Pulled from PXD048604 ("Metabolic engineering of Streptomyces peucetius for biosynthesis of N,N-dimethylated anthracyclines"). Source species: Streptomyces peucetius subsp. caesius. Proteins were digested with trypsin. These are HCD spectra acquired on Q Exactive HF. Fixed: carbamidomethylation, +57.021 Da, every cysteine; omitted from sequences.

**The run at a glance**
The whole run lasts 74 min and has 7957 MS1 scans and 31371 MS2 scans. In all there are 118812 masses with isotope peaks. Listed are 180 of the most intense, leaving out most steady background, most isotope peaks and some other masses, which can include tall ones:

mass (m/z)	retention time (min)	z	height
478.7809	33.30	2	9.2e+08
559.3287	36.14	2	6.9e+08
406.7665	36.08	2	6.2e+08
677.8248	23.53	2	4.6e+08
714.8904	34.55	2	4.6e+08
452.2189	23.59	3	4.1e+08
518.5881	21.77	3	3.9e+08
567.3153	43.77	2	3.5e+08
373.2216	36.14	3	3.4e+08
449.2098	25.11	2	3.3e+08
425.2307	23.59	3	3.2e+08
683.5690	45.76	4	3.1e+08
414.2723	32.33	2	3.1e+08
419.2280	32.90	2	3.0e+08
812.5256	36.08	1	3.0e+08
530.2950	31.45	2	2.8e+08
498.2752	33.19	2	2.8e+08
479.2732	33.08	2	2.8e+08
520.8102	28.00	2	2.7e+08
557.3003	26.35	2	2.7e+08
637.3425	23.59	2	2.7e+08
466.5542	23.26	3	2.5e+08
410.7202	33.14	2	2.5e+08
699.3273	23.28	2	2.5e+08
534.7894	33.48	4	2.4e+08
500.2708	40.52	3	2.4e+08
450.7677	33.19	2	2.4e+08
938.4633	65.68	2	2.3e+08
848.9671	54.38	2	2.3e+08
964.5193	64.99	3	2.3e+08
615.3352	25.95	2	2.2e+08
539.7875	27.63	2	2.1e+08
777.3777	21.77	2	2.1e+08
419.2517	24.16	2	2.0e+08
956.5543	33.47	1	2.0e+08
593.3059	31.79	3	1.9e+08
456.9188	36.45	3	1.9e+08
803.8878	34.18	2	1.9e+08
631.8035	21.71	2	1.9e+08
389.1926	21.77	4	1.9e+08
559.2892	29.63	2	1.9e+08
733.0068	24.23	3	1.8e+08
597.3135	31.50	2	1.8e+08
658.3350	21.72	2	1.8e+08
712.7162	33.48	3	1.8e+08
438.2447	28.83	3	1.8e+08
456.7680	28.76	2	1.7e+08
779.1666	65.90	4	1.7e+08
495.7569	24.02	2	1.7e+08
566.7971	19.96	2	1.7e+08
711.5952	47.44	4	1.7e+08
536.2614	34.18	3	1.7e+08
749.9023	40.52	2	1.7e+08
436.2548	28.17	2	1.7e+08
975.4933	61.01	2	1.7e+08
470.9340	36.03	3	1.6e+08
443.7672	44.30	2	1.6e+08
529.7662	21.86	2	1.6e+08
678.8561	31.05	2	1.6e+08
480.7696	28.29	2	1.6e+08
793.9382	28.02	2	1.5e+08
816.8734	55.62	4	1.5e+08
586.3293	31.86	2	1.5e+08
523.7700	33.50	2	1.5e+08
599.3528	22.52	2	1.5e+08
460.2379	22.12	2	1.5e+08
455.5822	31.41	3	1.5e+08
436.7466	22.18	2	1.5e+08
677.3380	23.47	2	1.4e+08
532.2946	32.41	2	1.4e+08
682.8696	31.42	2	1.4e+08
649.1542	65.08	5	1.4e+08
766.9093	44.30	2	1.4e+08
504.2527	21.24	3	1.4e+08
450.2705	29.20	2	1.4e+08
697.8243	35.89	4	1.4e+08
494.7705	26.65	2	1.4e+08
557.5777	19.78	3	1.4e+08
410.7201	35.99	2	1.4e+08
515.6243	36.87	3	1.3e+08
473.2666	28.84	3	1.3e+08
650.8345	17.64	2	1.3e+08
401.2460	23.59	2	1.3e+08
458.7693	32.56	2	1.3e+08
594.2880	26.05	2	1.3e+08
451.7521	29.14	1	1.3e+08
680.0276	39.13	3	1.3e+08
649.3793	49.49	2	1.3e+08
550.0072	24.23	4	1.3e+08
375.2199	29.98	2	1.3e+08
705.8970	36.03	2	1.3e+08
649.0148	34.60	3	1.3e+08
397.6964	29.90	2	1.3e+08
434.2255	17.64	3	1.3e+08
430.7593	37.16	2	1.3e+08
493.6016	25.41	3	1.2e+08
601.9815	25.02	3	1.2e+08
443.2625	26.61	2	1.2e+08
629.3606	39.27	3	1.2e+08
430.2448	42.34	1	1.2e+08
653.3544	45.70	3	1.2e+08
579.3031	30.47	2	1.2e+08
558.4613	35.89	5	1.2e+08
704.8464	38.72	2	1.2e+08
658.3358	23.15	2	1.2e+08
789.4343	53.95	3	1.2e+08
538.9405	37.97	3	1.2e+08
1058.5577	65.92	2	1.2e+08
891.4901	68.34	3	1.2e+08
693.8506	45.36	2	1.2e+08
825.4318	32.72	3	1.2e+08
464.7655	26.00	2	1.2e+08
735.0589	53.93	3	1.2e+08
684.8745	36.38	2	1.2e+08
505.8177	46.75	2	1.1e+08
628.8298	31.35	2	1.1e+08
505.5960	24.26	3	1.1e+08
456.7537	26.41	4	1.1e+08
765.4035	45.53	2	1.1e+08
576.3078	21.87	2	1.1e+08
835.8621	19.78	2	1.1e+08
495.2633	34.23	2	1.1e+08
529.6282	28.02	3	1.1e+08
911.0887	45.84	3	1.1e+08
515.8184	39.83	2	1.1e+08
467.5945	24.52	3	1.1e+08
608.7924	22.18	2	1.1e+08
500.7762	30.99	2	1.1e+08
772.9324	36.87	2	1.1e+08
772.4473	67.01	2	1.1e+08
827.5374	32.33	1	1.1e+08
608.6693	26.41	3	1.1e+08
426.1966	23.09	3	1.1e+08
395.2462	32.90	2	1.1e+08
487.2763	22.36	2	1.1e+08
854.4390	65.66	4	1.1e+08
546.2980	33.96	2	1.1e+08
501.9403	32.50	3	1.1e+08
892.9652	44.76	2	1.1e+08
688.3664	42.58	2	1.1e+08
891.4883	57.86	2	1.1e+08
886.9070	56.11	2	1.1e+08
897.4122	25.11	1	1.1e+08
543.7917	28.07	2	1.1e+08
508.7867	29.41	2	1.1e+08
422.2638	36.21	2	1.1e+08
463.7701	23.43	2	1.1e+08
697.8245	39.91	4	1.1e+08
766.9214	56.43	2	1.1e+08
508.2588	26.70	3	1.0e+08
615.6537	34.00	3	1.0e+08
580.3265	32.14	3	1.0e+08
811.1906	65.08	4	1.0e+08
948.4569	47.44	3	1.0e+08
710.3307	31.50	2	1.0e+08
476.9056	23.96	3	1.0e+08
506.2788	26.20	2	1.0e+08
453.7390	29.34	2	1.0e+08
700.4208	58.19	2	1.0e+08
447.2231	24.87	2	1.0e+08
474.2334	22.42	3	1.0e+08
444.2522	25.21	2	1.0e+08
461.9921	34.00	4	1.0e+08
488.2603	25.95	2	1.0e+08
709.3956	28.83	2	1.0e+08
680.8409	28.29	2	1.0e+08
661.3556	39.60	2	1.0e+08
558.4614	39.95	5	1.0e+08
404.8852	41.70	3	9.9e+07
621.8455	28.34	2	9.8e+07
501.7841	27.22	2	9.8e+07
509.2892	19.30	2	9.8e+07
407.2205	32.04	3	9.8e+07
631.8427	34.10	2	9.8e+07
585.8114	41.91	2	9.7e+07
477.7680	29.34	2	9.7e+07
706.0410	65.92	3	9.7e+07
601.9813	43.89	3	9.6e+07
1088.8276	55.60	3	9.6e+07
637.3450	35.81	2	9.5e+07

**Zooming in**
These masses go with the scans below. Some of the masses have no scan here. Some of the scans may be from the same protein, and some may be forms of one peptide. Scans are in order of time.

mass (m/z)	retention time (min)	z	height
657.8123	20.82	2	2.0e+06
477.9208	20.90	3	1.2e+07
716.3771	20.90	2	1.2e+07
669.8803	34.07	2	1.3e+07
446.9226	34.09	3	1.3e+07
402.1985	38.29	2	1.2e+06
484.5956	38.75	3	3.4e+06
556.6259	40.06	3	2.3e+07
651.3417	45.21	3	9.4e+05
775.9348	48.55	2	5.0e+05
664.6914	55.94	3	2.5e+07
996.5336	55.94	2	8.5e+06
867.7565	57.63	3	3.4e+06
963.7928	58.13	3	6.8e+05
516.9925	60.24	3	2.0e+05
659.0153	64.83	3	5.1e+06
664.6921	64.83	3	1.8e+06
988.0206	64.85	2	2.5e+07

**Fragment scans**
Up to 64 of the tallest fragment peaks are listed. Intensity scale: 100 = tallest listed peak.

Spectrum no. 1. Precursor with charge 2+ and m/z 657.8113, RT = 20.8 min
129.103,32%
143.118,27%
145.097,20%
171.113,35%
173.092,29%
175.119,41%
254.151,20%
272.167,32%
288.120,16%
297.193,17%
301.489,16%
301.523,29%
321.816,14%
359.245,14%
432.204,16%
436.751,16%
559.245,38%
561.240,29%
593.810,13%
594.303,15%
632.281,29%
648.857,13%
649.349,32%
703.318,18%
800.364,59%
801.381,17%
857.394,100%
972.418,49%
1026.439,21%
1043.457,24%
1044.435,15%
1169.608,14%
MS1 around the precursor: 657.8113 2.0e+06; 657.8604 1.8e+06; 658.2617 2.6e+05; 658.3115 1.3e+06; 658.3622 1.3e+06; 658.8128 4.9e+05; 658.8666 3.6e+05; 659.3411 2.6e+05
Putative peptide: VATADGPAAECPR [0.99]
Fragment matches: y1 = 175.119; y2 = 272.167; y3 = 432.204; y4 = 561.240; y5 = 632.281; y6 = 703.318; y7 = 800.364; y8 = 857.394; y9 = 972.418; b2 = 171.113; b11 = 1043.457; y10-NH3 = 1026.439; b3-H2O = 254.151; a2 = 143.118; int. AT-CO = 145.097; int. AT = 173.092; int. TAD = 288.120

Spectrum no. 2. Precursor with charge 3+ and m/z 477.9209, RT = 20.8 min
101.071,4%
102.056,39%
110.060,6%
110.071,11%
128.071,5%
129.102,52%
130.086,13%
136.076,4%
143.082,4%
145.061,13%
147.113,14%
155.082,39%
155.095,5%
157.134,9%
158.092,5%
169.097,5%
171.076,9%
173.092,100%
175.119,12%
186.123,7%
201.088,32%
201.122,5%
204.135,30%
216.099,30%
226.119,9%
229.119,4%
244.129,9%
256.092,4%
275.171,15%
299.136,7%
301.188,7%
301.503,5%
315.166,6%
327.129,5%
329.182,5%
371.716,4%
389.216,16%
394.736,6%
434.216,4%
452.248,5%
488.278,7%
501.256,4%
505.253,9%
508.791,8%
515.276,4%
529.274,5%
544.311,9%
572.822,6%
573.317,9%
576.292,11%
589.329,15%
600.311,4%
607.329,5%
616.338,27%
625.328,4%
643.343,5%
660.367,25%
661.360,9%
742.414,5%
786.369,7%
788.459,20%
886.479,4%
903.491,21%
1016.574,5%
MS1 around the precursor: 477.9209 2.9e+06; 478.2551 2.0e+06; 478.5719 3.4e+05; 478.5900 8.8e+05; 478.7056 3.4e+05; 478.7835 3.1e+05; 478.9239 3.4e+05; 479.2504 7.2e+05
Putative peptide: AESGAIDKATVNAGK [0.99]
Fragment matches: y1 = 147.113; y2 = 204.135; y3 = 275.171; y4 = 389.216; y5 = 488.278; y6 = 589.329; y7 = 660.367; y8 = 788.459; y8++ = 394.736; y9 = 903.491; y9++ = 452.248; y10 = 1016.574; y10++ = 508.791; y11++ = 544.311; y12++ = 572.822; y13++ = 616.338; b2 = 201.088; y1-H2O = 129.102; y1-NH3 = 130.086; y2-H2O = 186.123; y7-NH3 = 643.343; y13-H2O++ = 607.329; b4-H2O = 327.129; a2 = 173.092; int. SG = 145.061; int. TV = 201.122; int. SGA = 216.099; int. ID = 229.119; int. DK = 244.129; int. KAT = 301.188; int. DKA = 315.166; int. SGAI = 329.182; imm. E = 102.056

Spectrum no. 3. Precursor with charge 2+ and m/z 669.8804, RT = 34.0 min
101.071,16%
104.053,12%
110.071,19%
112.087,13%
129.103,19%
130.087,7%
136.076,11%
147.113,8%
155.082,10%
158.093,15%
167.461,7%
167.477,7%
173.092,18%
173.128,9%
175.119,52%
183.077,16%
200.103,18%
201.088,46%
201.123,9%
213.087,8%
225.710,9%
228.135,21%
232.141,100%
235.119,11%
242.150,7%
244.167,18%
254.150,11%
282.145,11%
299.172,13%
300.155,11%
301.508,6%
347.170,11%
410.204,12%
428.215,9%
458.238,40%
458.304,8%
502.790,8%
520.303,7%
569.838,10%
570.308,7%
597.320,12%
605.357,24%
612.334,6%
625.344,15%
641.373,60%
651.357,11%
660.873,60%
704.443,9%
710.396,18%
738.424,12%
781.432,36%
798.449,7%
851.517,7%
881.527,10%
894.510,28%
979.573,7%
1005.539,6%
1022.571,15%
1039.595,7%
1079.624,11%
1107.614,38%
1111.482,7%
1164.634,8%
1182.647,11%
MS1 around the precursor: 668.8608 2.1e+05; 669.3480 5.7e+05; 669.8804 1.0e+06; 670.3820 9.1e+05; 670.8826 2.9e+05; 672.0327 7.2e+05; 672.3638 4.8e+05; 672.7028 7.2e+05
Putative peptide: EAVQLALRPEGR [0.99]
Fragment matches: y1 = 175.119; y2 = 232.141; y4 = 458.238; y7 = 798.449; y9 = 1039.595; y9++ = 520.303; y10++ = 569.838; y11++ = 605.357; b2 = 201.088; b3 = 300.155; b4 = 428.215; b6 = 612.334; b8 = 881.527; b10 = 1107.614; b11 = 1164.634; y1-NH3 = 158.093; y6-NH3 = 710.396; y7-NH3 = 781.432; y8-NH3 = 894.510; y9-NH3 = 1022.571; b2-H2O = 183.077; b3-H2O = 282.145; b4-H2O = 410.204; a2 = 173.092; a10 = 1079.624; p-H2O++ = 660.873; int. VQ = 228.135; int. QL = 242.150; int. AVQ = 299.172; imm. Q = 101.071; imm. R-NH3 = 112.087

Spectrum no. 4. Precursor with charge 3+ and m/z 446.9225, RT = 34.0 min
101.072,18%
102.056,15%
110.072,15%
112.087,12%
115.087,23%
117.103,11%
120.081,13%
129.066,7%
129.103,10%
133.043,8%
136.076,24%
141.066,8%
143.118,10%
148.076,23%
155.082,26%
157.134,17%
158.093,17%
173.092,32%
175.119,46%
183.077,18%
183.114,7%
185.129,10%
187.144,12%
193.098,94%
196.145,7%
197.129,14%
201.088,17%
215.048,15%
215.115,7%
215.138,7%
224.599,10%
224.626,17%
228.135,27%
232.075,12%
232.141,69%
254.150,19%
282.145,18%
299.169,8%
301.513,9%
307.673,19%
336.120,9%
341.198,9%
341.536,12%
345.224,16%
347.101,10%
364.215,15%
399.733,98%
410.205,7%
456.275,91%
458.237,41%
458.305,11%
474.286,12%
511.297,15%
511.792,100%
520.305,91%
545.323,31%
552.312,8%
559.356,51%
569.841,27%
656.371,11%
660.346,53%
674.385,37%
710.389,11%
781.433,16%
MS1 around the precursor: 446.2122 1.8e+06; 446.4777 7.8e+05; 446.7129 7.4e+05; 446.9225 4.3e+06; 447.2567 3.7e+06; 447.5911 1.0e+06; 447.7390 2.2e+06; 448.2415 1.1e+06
Same neutral mass as scan 3, in a different charge state and at about the same time. The peaks in common include that scan's b2, y1, y2, y4, y9++ and y10++.
Putative peptide: EAVQLALRPEGR [0.99]
Fragment matches: y1 = 175.119; y2 = 232.141; y4 = 458.237; y5++ = 307.673; y6++ = 364.215; y7++ = 399.733; y8++ = 456.275; y9++ = 520.305; y10++ = 569.841; b2 = 201.088; y1-NH3 = 158.093; y2-NH3 = 215.115; y6-NH3 = 710.389; y7-NH3 = 781.433; y9-H2O++ = 511.297; y9-NH3++ = 511.792; b2-H2O = 183.077; b3-H2O = 282.145; b4-H2O = 410.205; a1 = 102.056; a2 = 173.092; int. LA-CO = 157.134; int. LA = 185.129; int. VQ = 228.135; imm. Q = 101.072; imm. R-NH3 = 112.087
Probable second peptide in the scan: ACDALWR [z=2] - b2 = 232.075; b3 = 347.101; y3 = 474.286; y4 = 545.323; y5 = 660.346

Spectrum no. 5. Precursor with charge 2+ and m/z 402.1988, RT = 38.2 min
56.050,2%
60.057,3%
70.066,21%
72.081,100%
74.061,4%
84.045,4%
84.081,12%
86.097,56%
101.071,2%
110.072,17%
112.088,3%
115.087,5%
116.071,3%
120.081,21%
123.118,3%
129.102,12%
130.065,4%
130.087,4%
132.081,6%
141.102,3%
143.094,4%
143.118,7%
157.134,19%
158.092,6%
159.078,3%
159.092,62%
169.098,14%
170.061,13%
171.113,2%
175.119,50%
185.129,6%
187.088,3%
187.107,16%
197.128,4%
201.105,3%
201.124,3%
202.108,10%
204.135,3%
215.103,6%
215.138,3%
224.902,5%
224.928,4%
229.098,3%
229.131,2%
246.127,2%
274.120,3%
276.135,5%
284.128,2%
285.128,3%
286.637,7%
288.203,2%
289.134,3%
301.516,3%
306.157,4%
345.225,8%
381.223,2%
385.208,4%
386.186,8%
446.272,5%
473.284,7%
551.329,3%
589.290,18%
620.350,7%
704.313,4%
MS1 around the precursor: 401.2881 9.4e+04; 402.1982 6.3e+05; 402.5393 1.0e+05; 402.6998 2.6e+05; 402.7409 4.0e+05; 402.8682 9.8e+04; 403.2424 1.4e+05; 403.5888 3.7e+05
Putative peptide: VDDADLR [0.40]
Fragment matches: y1 = 175.119; y2 = 288.203; y5 = 589.290; b2 = 215.103; y1-NH3 = 158.092; y5-NH3++ = 286.637; a2 = 187.107; imm. V = 72.081; imm. L/I = 86.097; imm. R-NH3 = 112.088

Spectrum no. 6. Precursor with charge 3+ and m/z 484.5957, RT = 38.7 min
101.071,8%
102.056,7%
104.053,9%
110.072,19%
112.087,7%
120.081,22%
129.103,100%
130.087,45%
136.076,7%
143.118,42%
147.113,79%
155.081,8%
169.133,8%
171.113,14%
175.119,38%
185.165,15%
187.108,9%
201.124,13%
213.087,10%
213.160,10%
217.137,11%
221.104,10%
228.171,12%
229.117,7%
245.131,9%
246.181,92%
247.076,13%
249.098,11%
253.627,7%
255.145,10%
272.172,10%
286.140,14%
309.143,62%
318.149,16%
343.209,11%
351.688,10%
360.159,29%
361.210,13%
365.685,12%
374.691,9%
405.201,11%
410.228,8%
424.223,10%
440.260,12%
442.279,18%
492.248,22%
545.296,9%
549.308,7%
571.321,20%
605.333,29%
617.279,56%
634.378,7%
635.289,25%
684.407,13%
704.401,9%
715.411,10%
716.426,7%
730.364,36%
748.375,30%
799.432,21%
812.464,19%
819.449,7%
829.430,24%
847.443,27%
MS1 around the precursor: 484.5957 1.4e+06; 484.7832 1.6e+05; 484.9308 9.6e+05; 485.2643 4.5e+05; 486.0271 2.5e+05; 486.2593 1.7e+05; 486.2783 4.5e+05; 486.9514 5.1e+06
Putative peptide: EHRPDLVIMDVK [0.99]
Fragment matches: y1 = 147.113; y2 = 246.181; y3 = 361.210; y4 = 492.248; y5 = 605.333; y6 = 704.401; b5 = 635.289; b5++ = 318.149; b6 = 748.375; b6++ = 374.691; b7 = 847.443; b7++ = 424.223; y1-H2O = 129.103; y1-NH3 = 130.087; y2-H2O = 228.171; b2-H2O = 249.098; b3-H2O = 405.201; b5-H2O = 617.279; b5-H2O++ = 309.143; b6-H2O = 730.364; b6-H2O++ = 365.685; b7-H2O = 829.430; a1 = 102.056; a7 = 819.449; int. LV-CO = 185.165; int. DL-CO = 201.124; int. PD = 213.087; int. LV = 213.160; int. IM-CO = 217.137; int. DL = 229.117; int. IM = 245.131; int. MD = 247.076; int. IMD = 360.159; imm. M = 104.053; imm. H = 110.072; imm. R-NH3 = 112.087

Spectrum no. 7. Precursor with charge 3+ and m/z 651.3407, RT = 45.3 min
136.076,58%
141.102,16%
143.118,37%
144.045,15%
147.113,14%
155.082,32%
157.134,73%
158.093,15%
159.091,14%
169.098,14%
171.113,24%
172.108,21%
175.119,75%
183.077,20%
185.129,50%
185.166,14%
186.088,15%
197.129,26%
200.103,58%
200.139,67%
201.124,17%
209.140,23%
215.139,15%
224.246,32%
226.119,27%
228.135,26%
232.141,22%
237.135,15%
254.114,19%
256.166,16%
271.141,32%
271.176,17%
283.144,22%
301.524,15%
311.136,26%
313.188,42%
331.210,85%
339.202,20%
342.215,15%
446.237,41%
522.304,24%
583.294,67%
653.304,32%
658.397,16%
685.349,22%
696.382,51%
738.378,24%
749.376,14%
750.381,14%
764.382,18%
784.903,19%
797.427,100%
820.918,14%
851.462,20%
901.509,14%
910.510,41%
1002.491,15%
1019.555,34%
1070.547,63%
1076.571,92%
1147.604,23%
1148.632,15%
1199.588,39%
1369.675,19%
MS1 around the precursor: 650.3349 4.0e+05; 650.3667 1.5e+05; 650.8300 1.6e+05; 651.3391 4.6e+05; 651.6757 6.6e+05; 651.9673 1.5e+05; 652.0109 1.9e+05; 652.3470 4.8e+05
Putative peptide: LAQAAGAGLECITLHDVGR [0.99]
Fragment matches: y1 = 175.119; y2 = 232.141; y3 = 331.210; y4 = 446.237; y5 = 583.294; y6 = 696.382; y7 = 797.427; y8 = 910.510; y9 = 1070.547; y10 = 1199.588; y12++ = 685.349; y14++ = 749.376; y15++ = 784.903; b2 = 185.129; b3 = 313.188; y1-NH3 = 158.093; y5-H2O++ = 283.144; a2 = 157.134; int. GL-CO = 143.118; int. GL = 171.113; int. AQ-CO = 172.108; int. GAG = 186.088; int. IT-H2O = 197.129; int. AQ = 200.103; int. IT = 215.139; int. AQA = 271.141

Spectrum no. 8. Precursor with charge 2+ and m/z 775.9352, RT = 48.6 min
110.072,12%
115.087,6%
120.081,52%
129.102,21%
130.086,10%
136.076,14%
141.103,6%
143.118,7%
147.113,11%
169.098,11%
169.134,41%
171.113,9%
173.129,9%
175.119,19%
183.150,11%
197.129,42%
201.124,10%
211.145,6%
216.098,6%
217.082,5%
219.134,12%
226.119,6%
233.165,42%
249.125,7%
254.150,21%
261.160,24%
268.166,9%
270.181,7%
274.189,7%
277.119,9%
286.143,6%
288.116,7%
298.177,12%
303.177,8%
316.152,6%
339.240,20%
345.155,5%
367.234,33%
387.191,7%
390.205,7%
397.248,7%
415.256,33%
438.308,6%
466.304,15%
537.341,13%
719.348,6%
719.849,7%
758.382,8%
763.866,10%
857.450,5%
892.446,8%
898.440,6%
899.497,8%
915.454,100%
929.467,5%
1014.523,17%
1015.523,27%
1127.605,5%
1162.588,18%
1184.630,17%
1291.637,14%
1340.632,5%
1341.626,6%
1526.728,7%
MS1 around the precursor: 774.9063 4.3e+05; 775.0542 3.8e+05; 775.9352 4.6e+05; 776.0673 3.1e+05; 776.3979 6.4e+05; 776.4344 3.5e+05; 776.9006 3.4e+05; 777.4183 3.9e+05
Putative peptide: VAPVGLVPGLSEEQR [0.99]
Fragment matches: y1 = 175.119; y2 = 303.177; y8 = 915.454; y9 = 1014.523; y10 = 1127.605; y11 = 1184.630; b2 = 171.113; b3 = 268.166; b4 = 367.234; b6 = 537.341; a2 = 143.118; a4 = 339.240; int. PVG = 254.150; int. VGL = 270.181; int. GLSE = 387.191; int. PVGLV = 466.304

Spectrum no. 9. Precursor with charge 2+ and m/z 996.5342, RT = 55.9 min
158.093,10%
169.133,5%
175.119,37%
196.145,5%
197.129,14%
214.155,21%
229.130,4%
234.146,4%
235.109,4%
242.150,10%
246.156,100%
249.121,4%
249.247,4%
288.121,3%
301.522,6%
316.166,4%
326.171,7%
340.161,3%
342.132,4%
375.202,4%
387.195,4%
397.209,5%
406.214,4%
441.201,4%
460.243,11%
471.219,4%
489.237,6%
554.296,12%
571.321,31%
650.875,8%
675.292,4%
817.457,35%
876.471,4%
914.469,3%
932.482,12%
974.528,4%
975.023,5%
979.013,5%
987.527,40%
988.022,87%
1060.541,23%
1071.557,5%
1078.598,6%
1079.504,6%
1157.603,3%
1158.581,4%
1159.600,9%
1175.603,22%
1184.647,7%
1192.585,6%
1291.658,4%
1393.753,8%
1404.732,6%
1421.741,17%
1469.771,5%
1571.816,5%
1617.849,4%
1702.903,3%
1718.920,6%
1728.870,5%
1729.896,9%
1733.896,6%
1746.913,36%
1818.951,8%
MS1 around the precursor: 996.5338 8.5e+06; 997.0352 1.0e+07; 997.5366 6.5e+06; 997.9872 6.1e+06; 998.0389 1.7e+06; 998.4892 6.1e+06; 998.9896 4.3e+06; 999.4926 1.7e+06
Putative peptide: QIYTGEVLRDFVPVEAR [0.99]
Fragment matches: y1 = 175.119; y2 = 246.156; y3 = 375.202; y5 = 571.321; y7 = 817.457; y8 = 932.482; y11++ = 650.875; b2 = 242.150; b10 = 1175.603; b12 = 1421.741; b14 = 1617.849; b15 = 1746.913; y1-NH3 = 158.093; y2-NH3 = 229.130; y5-NH3 = 554.296; y8-H2O = 914.469; y9-NH3 = 1071.557; y10-NH3 = 1184.647; y13-NH3 = 1469.771; y15-NH3 = 1733.896; b4-NH3 = 489.237; b6-NH3 = 675.292; b10-H2O = 1157.603; b10-NH3 = 1158.581; b12-NH3 = 1404.732; b15-H2O = 1728.870; b15-NH3 = 1729.896; a2 = 214.155; a12 = 1393.753; a15 = 1718.920; p-H2O++ = 987.527; p-NH3++ = 988.022; int. VP-CO = 169.133; int. VP = 197.129; int. TGE = 288.121; int. PVE = 326.171; int. PVEA = 397.209

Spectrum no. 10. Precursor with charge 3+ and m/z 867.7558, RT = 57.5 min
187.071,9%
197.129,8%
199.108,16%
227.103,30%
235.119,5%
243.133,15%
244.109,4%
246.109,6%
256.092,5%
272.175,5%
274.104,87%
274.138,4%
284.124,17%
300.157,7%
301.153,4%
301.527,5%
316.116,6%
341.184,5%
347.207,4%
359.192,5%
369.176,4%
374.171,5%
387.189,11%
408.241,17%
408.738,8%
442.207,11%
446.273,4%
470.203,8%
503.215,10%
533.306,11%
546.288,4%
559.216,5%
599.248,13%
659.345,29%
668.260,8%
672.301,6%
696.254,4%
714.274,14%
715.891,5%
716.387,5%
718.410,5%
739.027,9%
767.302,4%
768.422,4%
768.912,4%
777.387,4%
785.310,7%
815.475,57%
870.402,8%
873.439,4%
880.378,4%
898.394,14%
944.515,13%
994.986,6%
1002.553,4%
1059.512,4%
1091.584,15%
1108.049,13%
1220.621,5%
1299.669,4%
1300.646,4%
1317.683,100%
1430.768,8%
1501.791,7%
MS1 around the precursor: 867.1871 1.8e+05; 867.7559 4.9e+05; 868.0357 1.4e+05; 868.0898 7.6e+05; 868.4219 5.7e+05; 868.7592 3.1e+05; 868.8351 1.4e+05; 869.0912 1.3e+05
Putative peptide: SGELPEGWEDALPEFEPGKSVATR [0.99]
Fragment matches: y3 = 347.207; y4 = 446.273; y5 = 533.306; y8 = 815.475; y8++ = 408.241; y9 = 944.515; y10 = 1091.584; y11 = 1220.621; y12 = 1317.683; y12++ = 659.345; y13 = 1430.768; y13++ = 715.891; y14 = 1501.791; y16++ = 873.439; y18++ = 994.986; y19++ = 1059.512; y20++ = 1108.049; b3 = 274.104; b4 = 387.189; y12-H2O = 1299.669; y12-NH3 = 1300.646; b3-H2O = 256.092; b4-H2O = 369.176; a3 = 246.109; a4 = 359.192; int. GE = 187.071; int. PE-CO = 199.108; int. PE = 227.103; int. EL = 243.133; int. GW = 244.109; int. PEG = 284.124; int. GEL = 300.157; int. EDA = 316.116; int. PEF = 374.171; int. PEGW = 470.203; int. PEFE = 503.215; int. PEGWE = 599.248; int. PEGWED = 714.274; y13++ M+1 = 716.387

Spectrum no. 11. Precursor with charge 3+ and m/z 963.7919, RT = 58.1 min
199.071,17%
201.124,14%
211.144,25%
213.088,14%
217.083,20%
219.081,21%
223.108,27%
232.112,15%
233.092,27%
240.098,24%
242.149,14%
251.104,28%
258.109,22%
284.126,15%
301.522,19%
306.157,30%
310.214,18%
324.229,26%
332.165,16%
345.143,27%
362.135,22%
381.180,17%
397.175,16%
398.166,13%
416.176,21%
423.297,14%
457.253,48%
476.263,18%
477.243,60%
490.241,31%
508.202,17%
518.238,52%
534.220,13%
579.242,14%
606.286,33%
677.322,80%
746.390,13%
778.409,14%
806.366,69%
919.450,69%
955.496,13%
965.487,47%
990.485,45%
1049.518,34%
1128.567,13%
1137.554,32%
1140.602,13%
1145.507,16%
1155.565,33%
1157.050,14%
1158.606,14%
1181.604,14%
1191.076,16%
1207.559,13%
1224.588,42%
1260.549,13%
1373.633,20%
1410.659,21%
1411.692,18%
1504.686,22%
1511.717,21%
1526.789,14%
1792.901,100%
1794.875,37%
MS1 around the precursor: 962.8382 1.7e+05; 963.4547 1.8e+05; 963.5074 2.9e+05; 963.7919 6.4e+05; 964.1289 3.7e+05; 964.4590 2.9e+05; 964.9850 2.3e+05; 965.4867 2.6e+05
Putative peptide: YSEQAPDPAHPLATWSFALEAEGSGTR at M+1 [0.99]
Fragment matches: y5 = 477.243; y6 = 606.286; y7 = 677.322; y8 = 806.366; y9 = 919.450; y10 = 990.485; y11 = 1137.554; y12 = 1224.588; y13 = 1410.659; y14 = 1511.717; y17 = 1792.901; y18++ = 965.487; y20++ = 1049.518; y22++ = 1155.565; y23++ = 1191.076; b2 = 251.104; b4 = 508.202; b5 = 579.242; y12-NH3 = 1207.559; b2-H2O = 233.092; b3-H2O = 362.135; a2 = 223.108; int. SE-H2O = 199.071; int. PL = 211.144; int. PD = 213.088; int. SE = 217.083; int. EQ-H2O = 240.098; int. EQ = 258.109; int. APD = 284.126; int. PAH = 306.157; int. SEQ = 345.143; int. APDP = 381.180; int. SEQA = 416.176; int. PDPAH = 518.238

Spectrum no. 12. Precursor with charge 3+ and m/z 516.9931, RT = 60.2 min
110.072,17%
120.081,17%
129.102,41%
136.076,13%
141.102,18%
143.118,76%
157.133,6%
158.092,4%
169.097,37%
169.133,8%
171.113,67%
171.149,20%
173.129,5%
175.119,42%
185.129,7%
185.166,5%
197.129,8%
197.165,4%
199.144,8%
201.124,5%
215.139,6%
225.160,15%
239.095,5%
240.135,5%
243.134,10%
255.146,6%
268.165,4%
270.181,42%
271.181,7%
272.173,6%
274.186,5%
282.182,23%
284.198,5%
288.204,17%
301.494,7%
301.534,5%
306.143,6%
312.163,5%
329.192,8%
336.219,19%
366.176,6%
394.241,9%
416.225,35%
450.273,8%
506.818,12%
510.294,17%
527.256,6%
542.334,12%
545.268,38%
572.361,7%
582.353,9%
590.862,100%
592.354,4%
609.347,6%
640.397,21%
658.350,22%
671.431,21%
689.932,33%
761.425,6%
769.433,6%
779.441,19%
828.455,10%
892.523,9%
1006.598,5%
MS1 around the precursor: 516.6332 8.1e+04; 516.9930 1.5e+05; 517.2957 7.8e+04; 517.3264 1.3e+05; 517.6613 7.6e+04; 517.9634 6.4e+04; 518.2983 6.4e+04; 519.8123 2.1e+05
Putative peptide: AVVVPALLDVAGLRR [0.99]
Fragment matches: y1 = 175.119; y5 = 572.361; y6 = 671.431; y6++ = 336.219; y8++ = 450.273; y9++ = 506.818; y10++ = 542.334; y11++ = 590.862; y12++ = 640.397; y13++ = 689.932; b2 = 171.113; b3 = 270.181; y1-NH3 = 158.092; y7-NH3 = 769.433; y11-NH3++ = 582.353; a2 = 143.118; int. PA-CO = 141.102; int. AL-CO = 157.133; int. PA = 169.097; int. VP-CO = 169.133; int. VV-CO = 171.149; int. AL = 185.129; int. VP = 197.129; int. VV = 199.144; int. VPA = 268.165; int. PAL = 282.182; int. PALLD = 510.294

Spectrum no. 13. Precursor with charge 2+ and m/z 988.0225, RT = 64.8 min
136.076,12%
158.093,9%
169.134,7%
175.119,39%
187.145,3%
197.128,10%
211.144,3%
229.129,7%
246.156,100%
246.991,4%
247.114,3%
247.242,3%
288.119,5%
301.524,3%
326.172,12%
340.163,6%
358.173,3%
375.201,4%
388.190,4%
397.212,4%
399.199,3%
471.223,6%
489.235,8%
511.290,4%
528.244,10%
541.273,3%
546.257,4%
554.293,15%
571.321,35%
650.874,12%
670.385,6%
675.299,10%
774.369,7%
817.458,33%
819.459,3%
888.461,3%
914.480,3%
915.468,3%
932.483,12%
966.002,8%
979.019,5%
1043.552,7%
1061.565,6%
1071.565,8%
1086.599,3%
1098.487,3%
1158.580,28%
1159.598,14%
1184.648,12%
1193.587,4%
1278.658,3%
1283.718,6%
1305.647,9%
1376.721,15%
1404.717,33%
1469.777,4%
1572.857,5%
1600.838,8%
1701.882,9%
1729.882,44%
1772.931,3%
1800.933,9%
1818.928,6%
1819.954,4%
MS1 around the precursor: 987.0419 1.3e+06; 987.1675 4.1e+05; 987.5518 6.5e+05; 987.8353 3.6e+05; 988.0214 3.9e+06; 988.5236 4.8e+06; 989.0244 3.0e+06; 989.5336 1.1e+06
Relative to scan 9, this peptide measures about 17.02 Da lighter. The peaks in common include scan 9's y1, y2, y3, y5, y7, y8 and y11++. Shifted by that mass: that scan's b10 to 1158.580, b12 to 1404.717, b14 to 1600.838, b15 to 1729.882.
Putative peptide: (pyro)-QIYTGEVLRDFVPVEAR [0.99]
Fragment matches: y1 = 175.119; y2 = 246.156; y3 = 375.201; y5 = 571.321; y6 = 670.385; y7 = 817.458; y8 = 932.483; y11++ = 650.874; b3 = 388.190; b4 = 489.235; b5 = 546.257; b6 = 675.299; b7 = 774.369; b9 = 1043.552; b10 = 1158.580; b11 = 1305.647; b12 = 1404.717; b14 = 1600.838; b15 = 1729.882; b16 = 1800.933; y1-NH3 = 158.093; y2-NH3 = 229.129; y3-NH3 = 358.173; y5-NH3 = 554.293; y8-H2O = 914.480; y9-NH3 = 1071.565; y10-NH3 = 1184.648; y11-NH3 = 1283.718; y13-NH3 = 1469.777; b4-H2O = 471.223; b5-H2O = 528.244; a2 = 197.128; a12 = 1376.721; a15 = 1701.882; a16 = 1772.931; p-H2O++ = 979.019; int. TGE = 288.119; int. PVE = 326.172; int. PVEA = 397.212; imm. Y = 136.076

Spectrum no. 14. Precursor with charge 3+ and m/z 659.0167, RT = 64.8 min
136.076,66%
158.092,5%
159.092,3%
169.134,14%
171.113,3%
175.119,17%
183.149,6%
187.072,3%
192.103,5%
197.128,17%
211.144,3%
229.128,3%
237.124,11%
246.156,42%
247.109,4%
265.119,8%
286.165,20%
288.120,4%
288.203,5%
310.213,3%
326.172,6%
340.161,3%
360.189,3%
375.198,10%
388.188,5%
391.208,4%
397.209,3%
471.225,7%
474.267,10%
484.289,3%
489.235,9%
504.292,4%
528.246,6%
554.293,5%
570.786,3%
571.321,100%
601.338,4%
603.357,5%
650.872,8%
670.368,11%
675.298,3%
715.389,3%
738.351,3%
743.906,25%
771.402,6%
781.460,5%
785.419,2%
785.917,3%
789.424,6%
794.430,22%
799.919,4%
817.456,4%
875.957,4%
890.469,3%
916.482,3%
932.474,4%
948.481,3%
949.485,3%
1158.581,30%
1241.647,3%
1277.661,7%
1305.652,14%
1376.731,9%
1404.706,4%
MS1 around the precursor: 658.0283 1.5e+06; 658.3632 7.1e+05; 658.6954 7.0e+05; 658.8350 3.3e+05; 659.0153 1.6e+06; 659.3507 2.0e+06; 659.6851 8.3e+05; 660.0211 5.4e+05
Same neutral mass as scan 13, in a different charge state and at about the same time. Shared peaks include that scan's b11, b12, y1, y2, y3, y5, y7 and y11++.
Putative peptide: (pyro)-QIYTGEVLRDFVPVEAR [0.99]
Fragment matches: y1 = 175.119; y2 = 246.156; y3 = 375.198; y4 = 474.267; y5 = 571.321; y5++ = 286.165; y7 = 817.456; y10++ = 601.338; y11++ = 650.872; y12++ = 715.389; y13++ = 743.906; y14++ = 794.430; y15++ = 875.957; b3 = 388.188; b4 = 489.235; b6 = 675.298; b10 = 1158.581; b11 = 1305.652; b12 = 1404.706; y1-NH3 = 158.092; y2-NH3 = 229.128; y5-NH3 = 554.293; y14-H2O++ = 785.419; y14-NH3++ = 785.917; b4-H2O = 471.225; b5-H2O = 528.246; b10-H2O++ = 570.786; a2 = 197.128; a3 = 360.189; a11 = 1277.661; a12 = 1376.731; int. GE = 187.072; int. YT-CO = 237.124; int. YT-H2O = 247.109; int. YT = 265.119; int. TGE = 288.120; int. PVE = 326.172; int. PVEA = 397.209; int. VLRD = 484.289; imm. Y = 136.076

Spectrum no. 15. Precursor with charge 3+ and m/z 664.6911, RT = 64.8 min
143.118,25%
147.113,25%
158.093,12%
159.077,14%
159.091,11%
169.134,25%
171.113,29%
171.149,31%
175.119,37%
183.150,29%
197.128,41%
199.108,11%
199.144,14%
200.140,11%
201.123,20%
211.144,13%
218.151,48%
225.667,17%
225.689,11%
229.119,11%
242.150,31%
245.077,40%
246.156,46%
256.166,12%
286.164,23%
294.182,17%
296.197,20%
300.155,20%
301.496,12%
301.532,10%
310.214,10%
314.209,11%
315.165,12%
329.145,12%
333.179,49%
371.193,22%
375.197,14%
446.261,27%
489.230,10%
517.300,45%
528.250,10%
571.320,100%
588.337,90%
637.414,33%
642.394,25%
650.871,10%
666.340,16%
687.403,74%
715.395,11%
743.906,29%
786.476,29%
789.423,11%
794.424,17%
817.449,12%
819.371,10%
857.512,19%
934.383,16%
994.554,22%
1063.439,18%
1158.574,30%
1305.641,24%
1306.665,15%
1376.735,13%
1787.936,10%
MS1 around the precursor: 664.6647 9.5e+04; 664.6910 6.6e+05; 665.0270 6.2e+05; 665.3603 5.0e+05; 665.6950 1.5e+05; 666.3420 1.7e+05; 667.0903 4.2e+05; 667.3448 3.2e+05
The same neutral mass as scan 9, in a different charge state, but 9 min later. Shared peaks include that scan's b2, y1, y2, y3, y5, y7 and y11++.
Putative peptide: QIYTGEVLRDFVPVEAR [0.99]
Fragment matches: y1 = 175.119; y2 = 246.156; y3 = 375.197; y5 = 571.320; y5++ = 286.164; y7 = 817.449; y11++ = 650.871; y12++ = 715.395; y13++ = 743.906; y14++ = 794.424; b2 = 242.150; y1-NH3 = 158.093; y4-NH3++ = 229.119; b4-NH3 = 489.230; b10-NH3 = 1158.574; b11-NH3 = 1305.641; int. VPV = 296.197; int. VEA = 300.155

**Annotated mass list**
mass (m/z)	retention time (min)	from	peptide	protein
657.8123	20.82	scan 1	VATADGPAAECPR	-
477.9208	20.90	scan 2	AESGAIDKATVNAGK	-
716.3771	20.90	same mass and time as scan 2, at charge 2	AESGAIDKATVNAGK	-
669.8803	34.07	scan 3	EAVQLALRPEGR	-
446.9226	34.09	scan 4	EAVQLALRPEGR	-
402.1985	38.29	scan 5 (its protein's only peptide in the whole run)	VDDADLR (only a guess)	Ig-like domain-containing protein (A0ABY6IJW1), if the peptide is right (rests on one peptide)
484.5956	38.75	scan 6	EHRPDLVIMDVK	-
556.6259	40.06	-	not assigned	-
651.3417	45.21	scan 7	LAQAAGAGLECITLHDVGR	-
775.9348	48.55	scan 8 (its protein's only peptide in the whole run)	VAPVGLVPGLSEEQR	ADP-ribosylglycohydrolase family protein (A0ABY6I306) (rests on one peptide)
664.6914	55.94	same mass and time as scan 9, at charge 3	QIYTGEVLRDFVPVEAR	-
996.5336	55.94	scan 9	QIYTGEVLRDFVPVEAR	-
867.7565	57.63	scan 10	SGELPEGWEDALPEFEPGKSVATR	-
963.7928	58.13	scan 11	YSEQAPDPAHPLATWSFALEAEGSGTR at M+1	-
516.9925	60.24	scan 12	AVVVPALLDVAGLRR	-
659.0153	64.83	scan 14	(pyro)-QIYTGEVLRDFVPVEAR	-
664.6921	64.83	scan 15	QIYTGEVLRDFVPVEAR	-
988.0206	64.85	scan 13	(pyro)-QIYTGEVLRDFVPVEAR	-